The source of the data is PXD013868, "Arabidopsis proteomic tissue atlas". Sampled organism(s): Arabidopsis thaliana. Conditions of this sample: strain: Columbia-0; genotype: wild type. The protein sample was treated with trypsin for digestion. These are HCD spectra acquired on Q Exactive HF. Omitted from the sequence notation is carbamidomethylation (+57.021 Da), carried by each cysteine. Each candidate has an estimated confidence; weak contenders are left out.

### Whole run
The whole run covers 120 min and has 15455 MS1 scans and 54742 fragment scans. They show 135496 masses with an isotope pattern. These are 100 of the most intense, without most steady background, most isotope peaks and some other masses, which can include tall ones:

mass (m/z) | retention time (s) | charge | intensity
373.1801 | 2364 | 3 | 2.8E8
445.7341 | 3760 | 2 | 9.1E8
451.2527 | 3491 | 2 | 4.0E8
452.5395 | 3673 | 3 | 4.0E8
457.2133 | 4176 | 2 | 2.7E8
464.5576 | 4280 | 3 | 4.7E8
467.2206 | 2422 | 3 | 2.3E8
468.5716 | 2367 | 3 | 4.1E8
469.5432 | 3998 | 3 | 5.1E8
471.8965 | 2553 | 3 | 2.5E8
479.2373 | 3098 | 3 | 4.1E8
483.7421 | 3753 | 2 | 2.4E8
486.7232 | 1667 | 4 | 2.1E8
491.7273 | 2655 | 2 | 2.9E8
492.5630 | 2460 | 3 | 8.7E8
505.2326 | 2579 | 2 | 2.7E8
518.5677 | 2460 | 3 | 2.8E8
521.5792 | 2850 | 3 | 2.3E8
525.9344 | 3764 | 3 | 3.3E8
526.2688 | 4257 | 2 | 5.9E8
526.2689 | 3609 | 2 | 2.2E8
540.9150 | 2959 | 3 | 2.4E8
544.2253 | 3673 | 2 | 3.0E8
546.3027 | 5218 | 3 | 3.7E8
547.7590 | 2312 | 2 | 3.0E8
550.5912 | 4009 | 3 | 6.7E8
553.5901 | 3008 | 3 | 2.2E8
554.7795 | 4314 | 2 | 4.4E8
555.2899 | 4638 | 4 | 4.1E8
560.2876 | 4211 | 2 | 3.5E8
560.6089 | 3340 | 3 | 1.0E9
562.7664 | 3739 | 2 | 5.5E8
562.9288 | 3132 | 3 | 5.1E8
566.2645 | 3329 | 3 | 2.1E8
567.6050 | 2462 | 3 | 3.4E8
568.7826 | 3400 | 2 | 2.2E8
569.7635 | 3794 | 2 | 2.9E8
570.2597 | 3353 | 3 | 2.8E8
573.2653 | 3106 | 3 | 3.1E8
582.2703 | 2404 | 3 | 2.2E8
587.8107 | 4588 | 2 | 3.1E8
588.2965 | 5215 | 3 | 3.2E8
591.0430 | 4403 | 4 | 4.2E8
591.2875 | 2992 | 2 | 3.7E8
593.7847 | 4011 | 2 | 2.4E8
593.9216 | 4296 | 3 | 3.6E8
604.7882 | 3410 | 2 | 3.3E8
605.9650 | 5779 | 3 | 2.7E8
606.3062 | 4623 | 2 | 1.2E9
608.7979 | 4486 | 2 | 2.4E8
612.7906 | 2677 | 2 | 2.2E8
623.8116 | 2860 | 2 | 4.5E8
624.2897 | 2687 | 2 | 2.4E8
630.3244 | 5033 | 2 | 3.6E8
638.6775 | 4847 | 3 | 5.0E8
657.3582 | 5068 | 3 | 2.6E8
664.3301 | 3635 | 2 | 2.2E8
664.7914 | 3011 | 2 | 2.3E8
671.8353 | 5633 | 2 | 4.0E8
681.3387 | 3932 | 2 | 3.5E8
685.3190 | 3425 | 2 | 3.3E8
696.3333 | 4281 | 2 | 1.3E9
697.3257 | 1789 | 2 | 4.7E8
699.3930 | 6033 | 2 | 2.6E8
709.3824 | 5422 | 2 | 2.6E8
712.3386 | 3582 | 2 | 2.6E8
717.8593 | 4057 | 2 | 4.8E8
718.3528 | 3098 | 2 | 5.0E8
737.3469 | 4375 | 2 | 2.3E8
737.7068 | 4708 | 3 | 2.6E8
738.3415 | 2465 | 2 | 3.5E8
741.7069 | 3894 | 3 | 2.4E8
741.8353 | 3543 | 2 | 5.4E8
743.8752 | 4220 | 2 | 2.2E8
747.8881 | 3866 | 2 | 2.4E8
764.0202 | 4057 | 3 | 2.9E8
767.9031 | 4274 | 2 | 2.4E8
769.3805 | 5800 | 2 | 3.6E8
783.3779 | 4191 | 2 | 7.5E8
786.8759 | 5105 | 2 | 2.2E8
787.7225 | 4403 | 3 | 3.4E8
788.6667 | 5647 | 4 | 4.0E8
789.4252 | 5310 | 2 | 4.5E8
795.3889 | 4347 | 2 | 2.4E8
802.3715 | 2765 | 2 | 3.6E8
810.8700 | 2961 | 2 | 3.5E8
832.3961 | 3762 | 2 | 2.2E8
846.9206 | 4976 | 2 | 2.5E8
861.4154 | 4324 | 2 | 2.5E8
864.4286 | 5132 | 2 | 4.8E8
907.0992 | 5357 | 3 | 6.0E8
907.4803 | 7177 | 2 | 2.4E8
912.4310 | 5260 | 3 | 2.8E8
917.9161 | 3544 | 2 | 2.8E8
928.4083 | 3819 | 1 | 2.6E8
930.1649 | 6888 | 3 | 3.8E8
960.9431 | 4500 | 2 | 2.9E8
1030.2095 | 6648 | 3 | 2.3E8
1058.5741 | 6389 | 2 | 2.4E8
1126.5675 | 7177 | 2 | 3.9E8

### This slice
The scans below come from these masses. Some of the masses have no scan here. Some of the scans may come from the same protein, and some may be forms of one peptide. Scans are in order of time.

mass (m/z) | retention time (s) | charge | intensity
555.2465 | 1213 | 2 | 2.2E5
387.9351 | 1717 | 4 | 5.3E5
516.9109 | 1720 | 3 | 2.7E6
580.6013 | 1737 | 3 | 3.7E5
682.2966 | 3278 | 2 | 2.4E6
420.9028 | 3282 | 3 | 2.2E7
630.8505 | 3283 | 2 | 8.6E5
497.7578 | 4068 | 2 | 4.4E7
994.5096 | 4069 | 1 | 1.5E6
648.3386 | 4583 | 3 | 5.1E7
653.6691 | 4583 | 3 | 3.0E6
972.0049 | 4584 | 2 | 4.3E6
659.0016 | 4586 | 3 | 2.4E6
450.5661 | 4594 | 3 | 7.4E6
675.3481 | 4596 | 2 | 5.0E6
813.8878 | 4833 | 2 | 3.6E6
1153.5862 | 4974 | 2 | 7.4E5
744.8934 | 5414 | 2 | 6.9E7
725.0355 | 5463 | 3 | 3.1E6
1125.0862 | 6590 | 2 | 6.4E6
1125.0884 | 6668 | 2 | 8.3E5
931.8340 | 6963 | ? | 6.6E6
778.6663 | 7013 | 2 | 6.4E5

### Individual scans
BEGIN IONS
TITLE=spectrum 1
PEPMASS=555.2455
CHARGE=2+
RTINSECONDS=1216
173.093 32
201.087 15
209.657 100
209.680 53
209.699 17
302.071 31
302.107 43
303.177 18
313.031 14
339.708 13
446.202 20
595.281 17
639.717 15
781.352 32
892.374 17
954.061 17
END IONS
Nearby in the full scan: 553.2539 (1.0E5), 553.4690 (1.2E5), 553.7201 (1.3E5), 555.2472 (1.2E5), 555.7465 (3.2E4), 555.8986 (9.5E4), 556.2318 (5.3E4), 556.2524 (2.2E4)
Matches: {"AEQGEYEQR": "99%"}
Source protein: Chaperone protein dnaJ GFA2, mitochondrial (GFA2, Q8GWW8)
Identified fragments: 303.18: y2+ +QR; 595.28: y4+ +YE; 781.35: y6+ +GE; 201.09: b2+ +AE; 892.37: y7-NH3+; 446.20: y7-H2O++; 173.09: a2+

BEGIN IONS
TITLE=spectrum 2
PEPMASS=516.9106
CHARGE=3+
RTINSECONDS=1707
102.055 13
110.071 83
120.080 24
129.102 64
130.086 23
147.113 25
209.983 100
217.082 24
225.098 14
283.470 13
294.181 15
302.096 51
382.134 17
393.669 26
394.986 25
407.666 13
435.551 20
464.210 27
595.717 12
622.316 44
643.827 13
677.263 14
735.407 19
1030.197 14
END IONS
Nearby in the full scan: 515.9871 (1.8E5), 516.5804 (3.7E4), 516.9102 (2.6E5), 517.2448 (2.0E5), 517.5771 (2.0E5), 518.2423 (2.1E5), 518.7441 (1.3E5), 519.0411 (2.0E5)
Matches: {"DEHSHAHLAEQFK": "99%"}
Source protein: RNA pseudouridine synthase 2, chloroplastic (AT9943_LOCUS5611, A0A7G2E6D1)
Identified fragments: 147.11: y1+ +K; 294.18: y2+ +F; 622.32: y5+ +AEQ; 735.41: y6+ +L; 382.13: b3+ +DEH; 677.26: b6+ +SHA; 407.67: b7++ +H; 464.21: b8++ +L; 129.10: y1-H2O+; 130.09: y1-NH3+; 643.83: y11-H2O++; 217.08: a2+; 225.10: int. HS; 102.06: immonium E; 110.07: immonium H; 120.08: immonium F

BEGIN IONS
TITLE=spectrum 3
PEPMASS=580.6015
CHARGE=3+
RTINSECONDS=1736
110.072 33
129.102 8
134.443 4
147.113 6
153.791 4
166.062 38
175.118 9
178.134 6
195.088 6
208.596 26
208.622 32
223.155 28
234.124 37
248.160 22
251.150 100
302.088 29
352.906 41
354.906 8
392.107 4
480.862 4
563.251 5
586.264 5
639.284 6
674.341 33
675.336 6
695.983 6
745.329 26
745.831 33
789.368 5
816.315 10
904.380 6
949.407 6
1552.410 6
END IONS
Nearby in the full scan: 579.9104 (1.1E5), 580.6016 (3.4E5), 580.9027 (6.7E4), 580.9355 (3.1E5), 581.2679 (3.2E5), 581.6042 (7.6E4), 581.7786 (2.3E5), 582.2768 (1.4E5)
Matches: {"LHPDMNKDDPEAETK": "99%"}
Source protein: Chaperone protein dnaJ GFA2, mitochondrial (GFA2, Q8GWW8)
Identified fragments: 147.11: y1+ +K; 248.16: y2+ +T; 674.34: y6+; 789.37: y7+ +D; 904.38: y8+ +D; 639.28: y11++ +MNK; 745.33: y13++ +PD; 251.15: b2+ +LH; 129.10: y1-H2O+; 223.16: a2+; 586.26: int. PDMNK; 110.07: immonium H; 745.83: y13++ isotope

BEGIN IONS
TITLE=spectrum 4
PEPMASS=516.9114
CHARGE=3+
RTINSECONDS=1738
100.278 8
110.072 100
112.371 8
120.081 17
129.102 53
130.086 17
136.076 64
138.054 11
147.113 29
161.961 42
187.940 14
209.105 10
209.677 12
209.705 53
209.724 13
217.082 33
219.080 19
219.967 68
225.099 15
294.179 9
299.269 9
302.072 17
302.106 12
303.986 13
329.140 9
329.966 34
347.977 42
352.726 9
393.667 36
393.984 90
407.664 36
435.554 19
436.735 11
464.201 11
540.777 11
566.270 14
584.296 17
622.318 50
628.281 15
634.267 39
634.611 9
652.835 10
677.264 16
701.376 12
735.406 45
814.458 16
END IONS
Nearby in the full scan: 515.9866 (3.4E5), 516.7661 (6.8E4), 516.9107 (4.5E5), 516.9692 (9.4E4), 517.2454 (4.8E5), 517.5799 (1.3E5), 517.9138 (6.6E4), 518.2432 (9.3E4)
Same precursor as scan 2. Recurring here: that scan's b6+, b7++, b8++, y1+, y2+, y5+ and y6+.
Matches: {"DEHSHAHLAEQFK": "99%"}
Source protein: RNA pseudouridine synthase 2, chloroplastic (AT9943_LOCUS5611, A0A7G2E6D1)
Identified fragments: 147.11: y1+ +K; 294.18: y2+ +F; 622.32: y5+ +AEQ; 735.41: y6+ +L; 436.74: y7++ +H; 540.78: y9++ +HA; 584.30: y10++ +S; 652.84: y11++ +H; 435.55: y11+++; 677.26: b6+; 407.66: b7++ +H; 464.20: b8++ +L; 628.28: b11++ +AEQ; 129.10: y1-H2O+; 130.09: y1-NH3+; 217.08: a2+; 110.07: immonium H; 120.08: immonium F

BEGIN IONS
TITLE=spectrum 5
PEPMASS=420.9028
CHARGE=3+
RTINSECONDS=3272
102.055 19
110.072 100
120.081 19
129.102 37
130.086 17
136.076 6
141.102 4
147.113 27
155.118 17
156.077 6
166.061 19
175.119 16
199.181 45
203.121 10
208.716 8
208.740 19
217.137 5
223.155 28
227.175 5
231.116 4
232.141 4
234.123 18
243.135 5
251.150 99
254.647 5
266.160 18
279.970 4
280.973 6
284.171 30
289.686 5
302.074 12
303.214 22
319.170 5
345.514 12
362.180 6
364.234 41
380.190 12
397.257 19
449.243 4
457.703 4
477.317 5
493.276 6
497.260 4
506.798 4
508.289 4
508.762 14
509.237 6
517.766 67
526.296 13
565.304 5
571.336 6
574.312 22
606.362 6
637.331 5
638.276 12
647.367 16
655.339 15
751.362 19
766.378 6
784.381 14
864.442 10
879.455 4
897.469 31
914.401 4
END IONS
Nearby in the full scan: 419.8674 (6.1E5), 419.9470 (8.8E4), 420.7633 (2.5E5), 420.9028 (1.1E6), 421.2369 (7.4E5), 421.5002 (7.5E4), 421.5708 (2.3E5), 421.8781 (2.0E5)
Matches: {"LLHLEEELHK": "99%"}
Source protein: Chaperone protein ClpB3, chloroplastic (CLPB3, Q9LF37)
Identified fragments: 147.11: y1+ +K; 284.17: y2+ +H; 397.26: y3+ +L; 526.30: y4+ +E; 655.34: y5+ +E; 784.38: y6+ +E; 897.47: y7+ +L; 449.24: y7++; 517.77: y8++ +H; 345.51: y8+++; 574.31: y9++ +L; 227.18: b2+ +LL; 364.23: b3+ +H; 477.32: b4+ +L; 606.36: b5+ +E; 864.44: b7+ +EE; 129.10: y1-H2O+; 130.09: y1-NH3+; 266.16: y2-H2O+; 508.29: y4-H2O+; 254.65: y4-H2O++; 637.33: y5-H2O+; 319.17: y5-H2O++; 766.38: y6-H2O+; 879.46: y7-H2O+; 508.76: y8-H2O++; 565.30: y9-H2O++; 199.18: a2+; 223.16: int. LH-CO; 243.14: int. LE; 251.15: int. LH; 362.18: int. HLE-H2O; 380.19: int. HLE; 493.28: int. LHLE; 509.24: int. HLEE; 102.06: immonium E; 110.07: immonium H

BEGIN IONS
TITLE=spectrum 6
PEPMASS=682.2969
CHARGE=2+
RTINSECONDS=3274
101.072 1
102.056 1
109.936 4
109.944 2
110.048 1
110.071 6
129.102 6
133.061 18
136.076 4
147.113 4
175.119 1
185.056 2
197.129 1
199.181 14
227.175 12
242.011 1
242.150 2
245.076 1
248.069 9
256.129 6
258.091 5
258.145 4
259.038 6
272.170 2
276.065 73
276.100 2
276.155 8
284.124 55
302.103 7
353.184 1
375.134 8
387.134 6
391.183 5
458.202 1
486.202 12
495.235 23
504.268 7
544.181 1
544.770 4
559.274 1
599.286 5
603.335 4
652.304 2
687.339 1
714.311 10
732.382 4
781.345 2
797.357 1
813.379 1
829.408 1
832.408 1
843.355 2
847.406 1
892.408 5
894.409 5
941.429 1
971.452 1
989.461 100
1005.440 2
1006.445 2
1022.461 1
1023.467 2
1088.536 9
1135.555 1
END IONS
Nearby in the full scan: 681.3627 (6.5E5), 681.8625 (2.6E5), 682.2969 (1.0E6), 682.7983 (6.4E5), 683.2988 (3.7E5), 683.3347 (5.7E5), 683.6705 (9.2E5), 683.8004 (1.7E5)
Matches: {"DCVPCEVIDEK": "99%"}
Source protein: Lysine-specific histone demethylase 1 homolog 3 (LDL3, F4JLS1)
Identified fragments: 147.11: y1+ +K; 276.16: y2+ +E; 391.18: y3+ +D; 504.27: y4+ +I; 603.34: y5+ +V; 732.38: y6+ +E; 892.41: y7+ +C; 989.46: y8+ +P; 495.24: y8++; 1088.54: y9+ +V; 544.77: y9++; 276.07: b2+ +DC; 375.13: b3+ +V; 129.10: y1-H2O+; 258.15: y2-H2O+; 971.45: y8-H2O+; 248.07: a2+; 197.13: int. VP; 245.08: int. DE; 258.09: int. PC; 387.13: int. PCE; 486.20: int. VPCE; 599.29: int. PCEVI; 714.31: int. PCEVID; 102.06: immonium E

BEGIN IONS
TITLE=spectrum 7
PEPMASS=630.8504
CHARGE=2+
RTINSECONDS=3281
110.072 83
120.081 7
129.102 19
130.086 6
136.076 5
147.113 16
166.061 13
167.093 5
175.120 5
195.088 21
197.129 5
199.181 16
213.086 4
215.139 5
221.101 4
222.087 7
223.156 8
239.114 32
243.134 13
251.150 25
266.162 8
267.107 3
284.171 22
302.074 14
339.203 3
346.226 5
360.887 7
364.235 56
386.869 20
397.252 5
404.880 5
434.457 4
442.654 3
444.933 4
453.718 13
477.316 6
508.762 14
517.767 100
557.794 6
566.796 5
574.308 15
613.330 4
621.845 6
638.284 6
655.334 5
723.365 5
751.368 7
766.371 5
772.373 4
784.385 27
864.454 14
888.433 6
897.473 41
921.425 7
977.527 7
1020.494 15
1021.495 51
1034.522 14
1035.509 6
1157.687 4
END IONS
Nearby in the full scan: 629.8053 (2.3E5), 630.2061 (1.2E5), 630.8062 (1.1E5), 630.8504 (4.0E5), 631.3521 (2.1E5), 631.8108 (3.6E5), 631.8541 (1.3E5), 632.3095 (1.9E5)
Same neutral mass as scan 5, at another charge and at about the same time. Shared peaks include that scan's y1+, y2+, y3+, y5+, y6+, y7+, y8++ and y9++.
Matches: {"LLHLEEELHK": "99%"}
Source protein: Chaperone protein ClpB3, chloroplastic (CLPB3, Q9LF37)
Identified fragments: 147.11: y1+ +K; 284.17: y2+ +H; 397.25: y3+ +L; 655.33: y5+ +EE; 784.39: y6+ +E; 897.47: y7+ +L; 1034.52: y8+ +H; 517.77: y8++; 574.31: y9++ +L; 364.24: b3+ +LLH; 477.32: b4+ +L; 864.45: b7+ +EEE; 977.53: b8+ +L; 557.79: b9++ +H; 129.10: y1-H2O+; 130.09: y1-NH3+; 266.16: y2-H2O+; 766.37: y6-H2O+; 508.76: y8-H2O++; 346.23: b3-H2O+; 199.18: a2+; 621.85: precursor-H2O++; 215.14: int. LE-CO; 223.16: int. LH-CO; 243.13: int. LE; 251.15: int. LH; 110.07: immonium H

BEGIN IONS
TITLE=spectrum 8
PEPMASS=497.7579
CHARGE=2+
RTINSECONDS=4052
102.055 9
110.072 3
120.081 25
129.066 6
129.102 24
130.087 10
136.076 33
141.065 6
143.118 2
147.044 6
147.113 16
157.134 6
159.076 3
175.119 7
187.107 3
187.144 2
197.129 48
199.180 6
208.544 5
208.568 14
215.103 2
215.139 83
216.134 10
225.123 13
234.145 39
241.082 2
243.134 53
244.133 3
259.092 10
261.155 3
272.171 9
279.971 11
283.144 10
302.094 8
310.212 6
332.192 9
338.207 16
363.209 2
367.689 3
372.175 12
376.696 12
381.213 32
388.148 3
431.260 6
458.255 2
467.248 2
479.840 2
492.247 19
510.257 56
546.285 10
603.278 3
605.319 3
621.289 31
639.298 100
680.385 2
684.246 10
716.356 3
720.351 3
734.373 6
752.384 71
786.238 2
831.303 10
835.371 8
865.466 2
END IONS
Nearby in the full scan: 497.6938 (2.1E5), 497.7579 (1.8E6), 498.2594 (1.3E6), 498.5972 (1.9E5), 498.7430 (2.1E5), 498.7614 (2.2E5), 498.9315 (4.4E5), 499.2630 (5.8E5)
Matches: {"ELLEEFSK": "99%"}
Source protein: Chaperone protein dnaJ GFA2, mitochondrial (GFA2, Q8GWW8)
Identified fragments: 147.11: y1+ +K; 234.15: y2+ +S; 381.21: y3+ +F; 510.26: y4+ +E; 639.30: y5+ +E; 752.38: y6+ +L; 376.70: y6++; 865.47: y7+ +L; 243.13: b2+ +EL; 129.10: y1-H2O+; 130.09: y1-NH3+; 216.13: y2-H2O+; 492.25: y4-H2O+; 621.29: y5-H2O+; 734.37: y6-H2O+; 367.69: y6-H2O++; 225.12: b2-H2O+; 338.21: b3-H2O+; 467.25: b4-H2O+; 102.06: a1+; 215.14: a2+; 241.08: int. EE-H2O; 259.09: int. EE; 372.18: int. LEE; 120.08: immonium F

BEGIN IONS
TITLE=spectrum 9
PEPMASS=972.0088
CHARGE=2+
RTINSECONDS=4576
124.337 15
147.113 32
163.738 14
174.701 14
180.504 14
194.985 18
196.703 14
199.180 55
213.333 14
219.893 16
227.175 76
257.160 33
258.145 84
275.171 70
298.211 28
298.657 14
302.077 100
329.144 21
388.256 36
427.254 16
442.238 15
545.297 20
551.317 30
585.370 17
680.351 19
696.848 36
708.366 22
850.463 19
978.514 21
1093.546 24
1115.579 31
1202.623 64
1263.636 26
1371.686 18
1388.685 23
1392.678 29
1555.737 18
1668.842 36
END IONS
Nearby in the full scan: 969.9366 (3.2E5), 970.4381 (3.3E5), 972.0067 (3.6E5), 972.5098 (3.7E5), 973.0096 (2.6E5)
Matches: {"ILAEQWSHQGIEYLQK": "99%"}
Source protein: Signal recognition particle receptor subunit beta (C24_LOCUS21274, A0A5S9Y1P0)
Identified fragments: 147.11: y1+ +K; 275.17: y2+ +Q; 388.26: y3+ +L; 551.32: y4+ +Y; 680.35: y5+ +E; 850.46: y7+ +GI; 978.51: y8+ +Q; 1115.58: y9+ +H; 1202.62: y10+ +S; 1388.69: y11+ +W; 227.18: b2+ +IL; 298.21: b3+ +A; 427.25: b4+ +E; 1093.55: b9+; 1263.64: b11+ +GI; 1392.68: b12+ +E; 696.85: b12++; 1555.74: b13+ +Y; 1668.84: b14+ +L; 257.16: y2-H2O+; 258.15: y2-NH3+; 1371.69: y11-NH3+; 199.18: a2+; 329.14: int. AEQ

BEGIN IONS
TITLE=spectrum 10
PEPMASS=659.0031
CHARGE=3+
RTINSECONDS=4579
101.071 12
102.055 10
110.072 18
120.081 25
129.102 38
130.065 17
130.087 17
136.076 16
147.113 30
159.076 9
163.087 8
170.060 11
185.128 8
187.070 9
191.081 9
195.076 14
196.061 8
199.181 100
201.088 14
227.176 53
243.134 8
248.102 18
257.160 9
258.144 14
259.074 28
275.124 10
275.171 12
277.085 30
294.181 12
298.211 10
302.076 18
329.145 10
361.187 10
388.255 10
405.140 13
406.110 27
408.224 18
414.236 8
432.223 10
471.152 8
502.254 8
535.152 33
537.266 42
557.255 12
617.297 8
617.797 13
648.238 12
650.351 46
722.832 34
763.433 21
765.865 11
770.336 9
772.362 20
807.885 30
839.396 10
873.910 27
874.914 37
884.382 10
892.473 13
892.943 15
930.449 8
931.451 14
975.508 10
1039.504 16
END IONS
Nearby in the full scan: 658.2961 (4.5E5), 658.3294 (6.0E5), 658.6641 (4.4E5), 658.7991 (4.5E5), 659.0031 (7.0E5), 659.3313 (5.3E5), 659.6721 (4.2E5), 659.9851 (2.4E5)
Matches: {"ILAEQW[+31.9898]SHQGIEYLQK": "25%"}
Source protein: Signal recognition particle receptor subunit beta (C24_LOCUS21274, A0A5S9Y1P0), if the peptide is right
Identified fragments: 147.11: y1+ +K; 275.17: y2+ +Q; 388.26: y3+ +L; 839.40: y13++; 874.91: y14++ +A; 931.45: y15++ +L; 227.18: b2+ +IL; 298.21: b3+ +A; 129.10: y1-H2O+; 130.09: y1-NH3+; 257.16: y2-H2O+; 258.14: y2-NH3+; 765.87: y12-H2O++; 199.18: a2+; 329.15: int. AEQ; 101.07: immonium Q; 102.06: immonium E; 110.07: immonium H; 136.08: immonium Y

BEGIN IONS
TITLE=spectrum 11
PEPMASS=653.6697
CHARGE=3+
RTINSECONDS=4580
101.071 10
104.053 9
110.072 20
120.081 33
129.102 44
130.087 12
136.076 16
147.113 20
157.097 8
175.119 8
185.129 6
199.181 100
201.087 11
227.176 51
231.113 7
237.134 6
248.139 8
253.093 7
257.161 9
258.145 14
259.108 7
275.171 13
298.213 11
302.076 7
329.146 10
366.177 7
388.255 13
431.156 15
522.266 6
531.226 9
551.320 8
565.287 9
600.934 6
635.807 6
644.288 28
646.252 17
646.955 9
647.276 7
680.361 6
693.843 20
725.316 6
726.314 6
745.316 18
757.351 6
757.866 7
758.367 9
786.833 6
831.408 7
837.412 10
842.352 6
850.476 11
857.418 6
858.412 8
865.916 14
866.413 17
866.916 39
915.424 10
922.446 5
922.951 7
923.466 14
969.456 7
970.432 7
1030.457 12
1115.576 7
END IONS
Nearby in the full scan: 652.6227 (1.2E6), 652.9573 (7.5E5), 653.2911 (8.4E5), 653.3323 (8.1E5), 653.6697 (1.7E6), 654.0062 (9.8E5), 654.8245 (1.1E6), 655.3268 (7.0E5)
Against scan 9, the neutral mass is about 15.98 Da heavier. Recurring here: that scan's b3+, y1+, y2+, y3+, y4+, y5+, y7+ and y9+.
Matches: {"ILAEQW[+15.9949]SHQGIEYLQK": "70%"}
Source protein: Signal recognition particle receptor subunit beta (C24_LOCUS21274, A0A5S9Y1P0), if the peptide is right
Identified fragments: 147.11: y1+ +K; 275.17: y2+ +Q; 388.26: y3+ +L; 551.32: y4+ +Y; 680.36: y5+ +E; 850.48: y7+ +GI; 1115.58: y9+ +HQ; 831.41: y13++; 866.92: y14++ +A; 923.47: y15++ +L; 227.18: b2+ +IL; 298.21: b3+ +A; 129.10: y1-H2O+; 130.09: y1-NH3+; 257.16: y2-H2O+; 258.15: y2-NH3+; 693.84: y11-H2O++; 757.87: y12-H2O++; 758.37: y12-NH3++; 858.41: y14-NH3++; 199.18: a2+; 185.13: int. LA; 201.09: int. AE; 329.15: int. AEQ; 101.07: immonium Q; 110.07: immonium H; 136.08: immonium Y

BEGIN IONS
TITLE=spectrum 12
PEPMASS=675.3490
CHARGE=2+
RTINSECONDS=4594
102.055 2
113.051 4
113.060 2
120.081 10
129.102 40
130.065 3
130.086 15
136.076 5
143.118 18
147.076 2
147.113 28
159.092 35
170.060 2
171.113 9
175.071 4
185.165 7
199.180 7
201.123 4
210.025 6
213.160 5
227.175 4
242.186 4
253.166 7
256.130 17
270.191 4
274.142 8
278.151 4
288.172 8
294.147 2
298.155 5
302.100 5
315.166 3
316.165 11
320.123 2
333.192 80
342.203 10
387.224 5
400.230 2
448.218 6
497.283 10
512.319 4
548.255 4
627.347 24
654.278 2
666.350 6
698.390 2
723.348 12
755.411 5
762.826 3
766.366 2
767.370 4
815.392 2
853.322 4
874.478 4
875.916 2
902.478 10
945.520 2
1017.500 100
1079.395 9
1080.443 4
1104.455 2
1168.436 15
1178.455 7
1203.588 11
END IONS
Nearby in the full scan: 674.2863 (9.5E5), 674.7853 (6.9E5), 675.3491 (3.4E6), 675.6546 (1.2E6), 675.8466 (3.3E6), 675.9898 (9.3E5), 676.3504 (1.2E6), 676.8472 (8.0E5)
Matches: {"IRLEDAGFDWK": "99%"}
Source protein: Delta-1-pyrroline-5-carboxylate dehydrogenase 12A1, mitochondrial (ALDH12A1, Q8VZC3)
Identified fragments: 147.11: y1+ +K; 333.19: y2+ +W; 448.22: y3+ +D; 723.35: y6+ +AGF; 270.19: b2+ +IR; 512.32: b4+ +LE; 627.35: b5+ +D; 698.39: b6+ +A; 755.41: b7+ +G; 902.48: b8+ +F; 1017.50: b9+ +D; 1203.59: b10+ +W; 129.10: y1-H2O+; 130.09: y1-NH3+; 316.17: y2-NH3+; 253.17: b2-NH3+; 874.48: a8+; 666.35: precursor-H2O++; 320.12: int. GFD; 102.06: immonium E; 120.08: immonium F; 159.09: immonium W

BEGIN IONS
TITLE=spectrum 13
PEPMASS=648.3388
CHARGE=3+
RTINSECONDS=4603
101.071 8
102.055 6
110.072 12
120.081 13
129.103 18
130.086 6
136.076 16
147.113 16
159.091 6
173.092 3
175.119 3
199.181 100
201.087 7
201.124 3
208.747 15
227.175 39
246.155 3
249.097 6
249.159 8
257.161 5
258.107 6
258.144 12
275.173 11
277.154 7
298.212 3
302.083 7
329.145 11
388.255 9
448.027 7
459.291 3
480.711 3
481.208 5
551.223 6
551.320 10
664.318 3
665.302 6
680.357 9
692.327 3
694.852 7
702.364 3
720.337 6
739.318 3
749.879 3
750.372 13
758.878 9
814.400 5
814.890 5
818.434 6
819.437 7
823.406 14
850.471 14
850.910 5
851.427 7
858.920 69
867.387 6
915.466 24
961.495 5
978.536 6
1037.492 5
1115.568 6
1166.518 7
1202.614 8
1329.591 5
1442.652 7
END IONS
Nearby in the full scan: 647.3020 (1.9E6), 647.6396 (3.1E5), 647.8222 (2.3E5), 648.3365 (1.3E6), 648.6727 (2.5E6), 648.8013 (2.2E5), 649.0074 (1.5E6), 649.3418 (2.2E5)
The same neutral mass as scan 9, at another charge and at about the same time. Recurring here: scan 9's y2+, y3+, y4+, y5+, y7+, y8+, y9+ and y10+.
Matches: {"ILAEQWSHQGIEYLQK": "99%"}
Source protein: Signal recognition particle receptor subunit beta (C24_LOCUS21274, A0A5S9Y1P0)
Identified fragments: 147.11: y1+ +K; 275.17: y2+ +Q; 388.26: y3+ +L; 551.32: y4+ +Y; 680.36: y5+ +E; 850.47: y7+ +GI; 978.54: y8+ +Q; 1115.57: y9+ +H; 1202.61: y10+ +S; 694.85: y11++ +W; 758.88: y12++ +Q; 823.41: y13++ +E; 858.92: y14++ +A; 915.47: y15++ +L; 227.18: b2+ +IL; 298.21: b3+ +A; 129.10: y1-H2O+; 130.09: y1-NH3+; 257.16: y2-H2O+; 258.14: y2-NH3+; 961.50: y8-NH3+; 749.88: y12-H2O++; 750.37: y12-NH3++; 814.40: y13-H2O++; 814.89: y13-NH3++; 199.18: a2+; 173.09: int. AE-CO; 201.09: int. AE; 249.16: int. YL-CO; 258.11: int. EQ; 277.15: int. YL; 329.15: int. AEQ; 101.07: immonium Q; 102.06: immonium E; 110.07: immonium H; 136.08: immonium Y; 159.09: immonium W

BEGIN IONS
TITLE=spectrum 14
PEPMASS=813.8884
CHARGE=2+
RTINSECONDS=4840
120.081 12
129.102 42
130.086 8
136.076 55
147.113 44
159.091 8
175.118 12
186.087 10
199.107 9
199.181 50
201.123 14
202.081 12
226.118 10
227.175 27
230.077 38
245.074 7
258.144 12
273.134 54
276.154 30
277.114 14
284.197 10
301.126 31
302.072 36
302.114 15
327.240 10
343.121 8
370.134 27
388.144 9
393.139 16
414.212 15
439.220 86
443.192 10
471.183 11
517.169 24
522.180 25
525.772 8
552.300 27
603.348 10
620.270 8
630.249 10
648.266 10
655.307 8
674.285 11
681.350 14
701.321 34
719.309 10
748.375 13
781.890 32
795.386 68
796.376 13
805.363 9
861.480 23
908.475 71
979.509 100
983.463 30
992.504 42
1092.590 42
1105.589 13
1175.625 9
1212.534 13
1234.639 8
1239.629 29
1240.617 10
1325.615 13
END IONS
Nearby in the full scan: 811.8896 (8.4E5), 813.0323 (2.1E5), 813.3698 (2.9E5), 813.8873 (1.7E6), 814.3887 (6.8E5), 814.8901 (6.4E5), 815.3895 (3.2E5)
Matches: {"NDYEIMLDNASTIK": "99%"}
Source protein: Replication protein A 70 kDa DNA-binding subunit E (RPA1E, F4JSG3)
Identified fragments: 147.11: y1+ +K; 748.38: y7+; 992.50: y9+ +ML; 1105.59: y10+ +I; 1234.64: y11+ +E; 230.08: b2+ +ND; 393.14: b3+ +Y; 522.18: b4+ +E; 129.10: y1-H2O+; 130.09: y1-NH3+; 202.08: a2+; 805.36: precursor-NH3++; 388.14: int. DNAS; 136.08: immonium Y

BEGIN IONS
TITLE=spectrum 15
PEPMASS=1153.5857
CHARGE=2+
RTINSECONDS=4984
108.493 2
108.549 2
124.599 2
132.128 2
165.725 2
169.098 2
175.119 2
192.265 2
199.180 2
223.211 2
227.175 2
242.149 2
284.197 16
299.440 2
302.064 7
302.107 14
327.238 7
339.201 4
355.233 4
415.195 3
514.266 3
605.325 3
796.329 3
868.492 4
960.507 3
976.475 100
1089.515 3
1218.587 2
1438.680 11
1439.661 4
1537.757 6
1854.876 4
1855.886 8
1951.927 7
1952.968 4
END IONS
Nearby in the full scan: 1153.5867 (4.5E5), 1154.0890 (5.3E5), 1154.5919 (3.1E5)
Matches: {"LIGAPPGYVGYEEGGQLTETVR": "90%"}
Source protein: Chaperone protein ClpB3, chloroplastic (CLPB3, Q9LF37)
Identified fragments: 175.12: y1+ +R; 605.33: y5+; 960.51: y9+; 1218.59: y11+ +EE; 1438.68: y13+ +GY; 1537.76: y14+ +V; 1854.88: y17+ +PGY; 1951.93: y18+ +P; 976.48: y18++; 227.18: b2+ +LI; 284.20: b3+ +G; 355.23: b4+ +A; 868.49: b9+; 199.18: a2+; 327.24: a4+; 169.10: int. AP; 242.15: int. QL; 339.20: int. IGAP; 415.20: int. PPGY; 514.27: int. PPGYV; 1855.89: y17+ isotope

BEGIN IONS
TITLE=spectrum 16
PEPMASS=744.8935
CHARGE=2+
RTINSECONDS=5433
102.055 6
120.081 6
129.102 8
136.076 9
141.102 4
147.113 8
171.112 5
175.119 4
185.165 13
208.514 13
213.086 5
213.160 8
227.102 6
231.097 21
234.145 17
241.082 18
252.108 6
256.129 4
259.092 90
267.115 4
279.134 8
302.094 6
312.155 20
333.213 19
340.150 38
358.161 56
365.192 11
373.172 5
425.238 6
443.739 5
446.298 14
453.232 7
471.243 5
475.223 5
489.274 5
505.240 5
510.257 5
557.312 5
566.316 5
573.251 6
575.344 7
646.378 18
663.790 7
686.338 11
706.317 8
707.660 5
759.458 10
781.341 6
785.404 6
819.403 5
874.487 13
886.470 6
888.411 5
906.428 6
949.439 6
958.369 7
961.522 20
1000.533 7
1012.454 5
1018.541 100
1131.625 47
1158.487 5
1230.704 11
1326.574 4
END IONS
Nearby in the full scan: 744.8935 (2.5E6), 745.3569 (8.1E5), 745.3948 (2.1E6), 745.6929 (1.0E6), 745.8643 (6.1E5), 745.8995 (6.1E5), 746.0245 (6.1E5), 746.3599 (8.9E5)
Matches: {"EEVLGSDIAEIVSK": "99%"}
Source protein: Chaperone protein ClpB3, chloroplastic (CLPB3, Q9LF37)
Identified fragments: 147.11: y1+ +K; 234.15: y2+ +S; 333.21: y3+ +V; 446.30: y4+ +I; 575.34: y5+ +E; 646.38: y6+ +A; 759.46: y7+ +I; 874.49: y8+ +D; 961.52: y9+ +S; 1018.54: y10+ +G; 1131.63: y11+ +L; 566.32: y11++; 1230.70: y12+ +V; 259.09: b2+ +EE; 358.16: b3+ +V; 471.24: b4+ +L; 129.10: y1-H2O+; 1000.53: y10-H2O+; 557.31: y11-H2O++; 241.08: b2-H2O+; 340.15: b3-H2O+; 453.23: b4-H2O+; 510.26: b5-H2O+; 102.06: a1+; 231.10: a2+; 171.11: int. LG; 185.17: int. VL-CO; 213.16: int. VL; 373.17: int. LGSD

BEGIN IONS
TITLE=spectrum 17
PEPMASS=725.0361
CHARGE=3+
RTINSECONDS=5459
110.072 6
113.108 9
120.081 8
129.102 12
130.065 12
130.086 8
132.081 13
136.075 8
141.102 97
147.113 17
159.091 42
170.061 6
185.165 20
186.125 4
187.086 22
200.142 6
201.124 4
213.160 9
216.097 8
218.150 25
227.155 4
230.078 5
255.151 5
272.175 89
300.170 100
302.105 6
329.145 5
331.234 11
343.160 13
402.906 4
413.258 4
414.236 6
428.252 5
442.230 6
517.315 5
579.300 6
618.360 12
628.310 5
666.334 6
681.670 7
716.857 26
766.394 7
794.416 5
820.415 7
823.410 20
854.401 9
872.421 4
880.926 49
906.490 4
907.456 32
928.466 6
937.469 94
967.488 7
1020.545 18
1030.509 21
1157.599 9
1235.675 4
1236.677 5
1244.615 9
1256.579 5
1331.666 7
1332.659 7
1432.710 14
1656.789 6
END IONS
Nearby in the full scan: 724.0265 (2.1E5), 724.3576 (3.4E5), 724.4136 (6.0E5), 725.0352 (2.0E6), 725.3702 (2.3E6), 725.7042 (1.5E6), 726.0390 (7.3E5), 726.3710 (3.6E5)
Matches: {"IWLDNVTSSHISSDTWLAK": "99%"}
Source protein: Probable sucrose-phosphatase 3a (SPP3A, Q93WU4)
Identified fragments: 147.11: y1+ +K; 218.15: y2+ +A; 331.23: y3+ +L; 517.32: y4+ +W; 618.36: y5+ +T; 820.42: y7+ +SD; 907.46: y8+ +S; 1020.55: y9+ +I; 1157.60: y10+ +H; 579.30: y10++; 1244.62: y11+ +S; 1331.67: y12+ +S; 666.33: y12++; 1432.71: y13+ +T; 716.86: y13++; 766.39: y14++ +V; 823.41: y15++ +N; 880.93: y16++ +D; 937.47: y17++ +L; 1030.51: y18++ +W; 300.17: b2+ +IW; 413.26: b3+ +L; 1656.79: b15+; 129.10: y1-H2O+; 130.09: y1-NH3+; 200.14: y2-H2O+; 201.12: y2-NH3+; 872.42: y16-NH3++; 928.47: y17-H2O++; 272.18: a2+; 230.08: int. DN; 329.15: int. DNV; 343.16: int. LDN; 442.23: int. LDNV; 110.07: immonium H; 159.09: immonium W; 1332.66: y12+ isotope

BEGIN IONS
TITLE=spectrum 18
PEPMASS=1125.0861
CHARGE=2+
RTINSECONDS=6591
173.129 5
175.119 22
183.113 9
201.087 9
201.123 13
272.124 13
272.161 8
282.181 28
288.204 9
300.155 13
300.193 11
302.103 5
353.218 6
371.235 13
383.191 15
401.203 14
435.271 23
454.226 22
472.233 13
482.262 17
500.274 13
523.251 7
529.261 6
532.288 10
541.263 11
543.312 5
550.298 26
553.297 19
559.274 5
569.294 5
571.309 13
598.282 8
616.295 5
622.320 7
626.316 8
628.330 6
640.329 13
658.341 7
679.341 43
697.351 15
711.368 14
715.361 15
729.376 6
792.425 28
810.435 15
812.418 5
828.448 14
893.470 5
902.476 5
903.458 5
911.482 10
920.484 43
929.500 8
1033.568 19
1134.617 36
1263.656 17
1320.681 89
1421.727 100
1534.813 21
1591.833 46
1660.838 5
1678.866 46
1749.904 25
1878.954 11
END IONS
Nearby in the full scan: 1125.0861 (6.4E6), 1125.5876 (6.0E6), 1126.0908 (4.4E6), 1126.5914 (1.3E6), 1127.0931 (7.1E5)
Matches: {"VTVAEASGLTGETIQIEDFIR": "99%"}
Source protein: Signal recognition particle receptor subunit beta (C24_LOCUS21274, A0A5S9Y1P0)
Identified fragments: 175.12: y1+ +R; 288.20: y2+ +I; 435.27: y3+ +F; 550.30: y4+ +D; 679.34: y5+ +E; 792.43: y6+ +I; 920.48: y7+ +Q; 1033.57: y8+ +I; 1134.62: y9+ +T; 1263.66: y10+ +E; 1320.68: y11+ +G; 1421.73: y12+ +T; 711.37: y12++; 1534.81: y13+ +L; 1591.83: y14+ +G; 1678.87: y15+ +S; 1749.90: y16+ +A; 1878.95: y17+ +E; 201.12: b2+ +VT; 300.19: b3+ +V; 500.27: b5+ +AE; 571.31: b6+ +A; 658.34: b7+ +S; 715.36: b8+ +G; 828.45: b9+ +L; 929.50: b10+ +T; 532.29: y4-H2O+; 902.48: y7-H2O+; 903.46: y7-NH3+; 183.11: b2-H2O+; 282.18: b3-H2O+; 353.22: b4-H2O+; 482.26: b5-H2O+; 553.30: b6-H2O+; 640.33: b7-H2O+; 697.35: b8-H2O+; 810.44: b9-H2O+; 911.48: b10-H2O+; 173.13: a2+; 543.31: a6+; 201.09: int. AE; 272.12: int. AEA; 272.16: int. TVA; 300.16: int. VAE; 401.20: int. TVAE

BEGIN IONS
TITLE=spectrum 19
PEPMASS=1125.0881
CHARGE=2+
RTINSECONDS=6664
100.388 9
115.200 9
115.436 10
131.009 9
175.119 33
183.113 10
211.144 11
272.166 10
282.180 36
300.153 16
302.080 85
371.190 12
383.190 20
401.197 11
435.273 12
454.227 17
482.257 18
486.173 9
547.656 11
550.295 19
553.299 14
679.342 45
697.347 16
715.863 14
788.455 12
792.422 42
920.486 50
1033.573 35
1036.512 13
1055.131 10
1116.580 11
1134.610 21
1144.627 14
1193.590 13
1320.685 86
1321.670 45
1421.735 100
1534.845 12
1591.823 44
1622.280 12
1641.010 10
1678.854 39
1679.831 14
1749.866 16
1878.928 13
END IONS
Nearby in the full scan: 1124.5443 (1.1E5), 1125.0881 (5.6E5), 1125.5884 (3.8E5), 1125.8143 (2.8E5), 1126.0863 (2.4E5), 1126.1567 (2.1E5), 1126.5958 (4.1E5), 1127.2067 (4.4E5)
Same precursor as scan 18. Recurring here: scan 18's y7+, y8+, y9+, y11+, y12+, y14+, y15+ and y17+.
Matches: {"VTVAEASGLTGETIQIEDFIR": "99%"}
Source protein: Signal recognition particle receptor subunit beta (C24_LOCUS21274, A0A5S9Y1P0)
Identified fragments: 175.12: y1+ +R; 435.27: y3+ +FI; 550.30: y4+ +D; 679.34: y5+ +E; 792.42: y6+ +I; 920.49: y7+ +Q; 1033.57: y8+ +I; 1134.61: y9+ +T; 1320.69: y11+ +GE; 1421.74: y12+ +T; 1591.82: y14+ +GL; 1678.85: y15+ +S; 1878.93: y17+ +EA; 183.11: b2-H2O+; 282.18: b3-H2O+; 482.26: b5-H2O+; 553.30: b6-H2O+; 697.35: b8-H2O+; 1116.58: precursor-NH3++; 300.15: int. VAE; 371.19: int. QIE

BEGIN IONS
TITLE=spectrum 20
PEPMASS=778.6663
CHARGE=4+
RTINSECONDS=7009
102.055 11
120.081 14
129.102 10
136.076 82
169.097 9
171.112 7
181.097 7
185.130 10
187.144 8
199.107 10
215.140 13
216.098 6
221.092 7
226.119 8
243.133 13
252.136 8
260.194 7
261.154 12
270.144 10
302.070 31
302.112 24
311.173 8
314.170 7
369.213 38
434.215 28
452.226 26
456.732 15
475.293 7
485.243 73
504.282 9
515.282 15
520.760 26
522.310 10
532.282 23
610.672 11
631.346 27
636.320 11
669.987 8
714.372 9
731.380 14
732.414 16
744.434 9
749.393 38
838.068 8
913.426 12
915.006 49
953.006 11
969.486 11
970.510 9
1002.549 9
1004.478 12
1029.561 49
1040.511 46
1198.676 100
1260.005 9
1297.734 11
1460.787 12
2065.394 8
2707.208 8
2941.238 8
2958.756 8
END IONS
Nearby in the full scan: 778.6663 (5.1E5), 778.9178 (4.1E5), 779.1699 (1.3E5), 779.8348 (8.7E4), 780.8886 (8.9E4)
Matches: {"NHSIPSIYGALEPTAVYVPIEEILKDNK as its M+1 isotope": "90%"}
Source protein: Delta-1-pyrroline-5-carboxylate dehydrogenase 12A1, mitochondrial (ALDH12A1, Q8VZC3)
Identified fragments: 261.15: y2+ +NK; 504.28: y4+ +KD; 1198.68: y10+; 1297.73: y11+ +V; 1460.79: y12+ +Y; 915.01: y16++; 452.23: b4+; 636.32: b6+ +PS; 749.39: b7+ +I; 456.73: b8++ +Y; 969.49: b9+ +G; 485.24: b9++; 1040.51: b10+ +A; 520.76: b10++; 129.10: y1-H2O+; 970.51: y8-H2O+; 434.22: b4-H2O+; 731.38: b7-H2O+; 171.11: int. AV; 181.10: int. PT-H2O; 185.13: int. AL; 199.11: int. PT; 215.14: int. LE-CO; 221.09: int. YG; 243.13: int. LE; 252.14: int. PTA-H2O; 270.14: int. PTA; 314.17: int. ALE; 369.21: int. PTAV; 631.35: int. PTAVYV; 102.06: immonium E; 136.08: immonium Y

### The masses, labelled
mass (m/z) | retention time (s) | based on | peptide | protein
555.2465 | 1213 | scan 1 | AEQGEYEQR | GFA2
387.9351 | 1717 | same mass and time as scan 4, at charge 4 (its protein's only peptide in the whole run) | DEHSHAHLAEQFK | RNA pseudouridine synthase 2, chloroplastic (A0A7G2E6D1) (rests on one peptide)
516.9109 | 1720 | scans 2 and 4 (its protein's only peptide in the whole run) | DEHSHAHLAEQFK | RNA pseudouridine synthase 2, chloroplastic (A0A7G2E6D1) (rests on one peptide)
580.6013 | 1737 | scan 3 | LHPDMNKDDPEAETK | GFA2
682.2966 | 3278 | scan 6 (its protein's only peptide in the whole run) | DCVPCEVIDEK | LDL3 (rests on one peptide)
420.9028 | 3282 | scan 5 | LLHLEEELHK | CLPB3
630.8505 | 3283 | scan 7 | LLHLEEELHK | CLPB3
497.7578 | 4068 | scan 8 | ELLEEFSK | GFA2
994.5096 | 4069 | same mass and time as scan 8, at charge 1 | ELLEEFSK | GFA2
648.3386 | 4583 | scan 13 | ILAEQWSHQGIEYLQK | Signal recognition particle receptor subunit beta (A0A5S9Y1P0)
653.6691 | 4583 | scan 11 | ILAEQW[+15.9949]SHQGIEYLQK (uncertain) | Signal recognition particle receptor subunit beta (A0A5S9Y1P0), if the peptide is right
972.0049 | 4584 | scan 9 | ILAEQWSHQGIEYLQK | Signal recognition particle receptor subunit beta (A0A5S9Y1P0)
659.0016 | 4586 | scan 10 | ILAEQW[+31.9898]SHQGIEYLQK (only a guess) | Signal recognition particle receptor subunit beta (A0A5S9Y1P0), if the peptide is right
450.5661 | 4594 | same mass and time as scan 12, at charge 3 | IRLEDAGFDWK | ALDH12A1
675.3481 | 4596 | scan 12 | IRLEDAGFDWK | ALDH12A1
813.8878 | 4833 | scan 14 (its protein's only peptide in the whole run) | NDYEIMLDNASTIK | RPA1E (rests on one peptide)
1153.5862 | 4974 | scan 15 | LIGAPPGYVGYEEGGQLTETVR | CLPB3
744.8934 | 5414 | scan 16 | EEVLGSDIAEIVSK | CLPB3
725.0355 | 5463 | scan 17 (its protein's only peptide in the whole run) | IWLDNVTSSHISSDTWLAK | SPP3A (rests on one peptide)
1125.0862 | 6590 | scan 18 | VTVAEASGLTGETIQIEDFIR | Signal recognition particle receptor subunit beta (A0A5S9Y1P0)
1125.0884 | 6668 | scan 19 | VTVAEASGLTGETIQIEDFIR | Signal recognition particle receptor subunit beta (A0A5S9Y1P0)
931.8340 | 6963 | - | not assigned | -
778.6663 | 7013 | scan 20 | NHSIPSIYGALEPTAVYVPIEEILKDNK as its M+1 isotope | ALDH12A1

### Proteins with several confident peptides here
- Scans 1, 3 and 8: 3 peptides of Chaperone protein dnaJ GFA2, mitochondrial (GFA2, Q8GWW8). These scans cover residues 121-135 and 433-449 of its 456 residues.
- Scans 5, 7, 15 and 16: 3 peptides of Chaperone protein ClpB3, chloroplastic (CLPB3, Q9LF37). These scans cover residues 609-622, 639-648 and 726-747 of its 968 residues.
- Scans 9, 13, 18 and 19: 2 peptides of Signal recognition particle receptor subunit beta (C24_LOCUS21274, A0A5S9Y1P0). These scans cover residues 35-50 and 261-281 of its 286 residues. Scans 10 and 11 may belong here too.
- Scans 12 and 20: 2 peptides of Delta-1-pyrroline-5-carboxylate dehydrogenase 12A1, mitochondrial (ALDH12A1, Q8VZC3). These scans cover residues 298-308 and 406-433 of its 556 residues.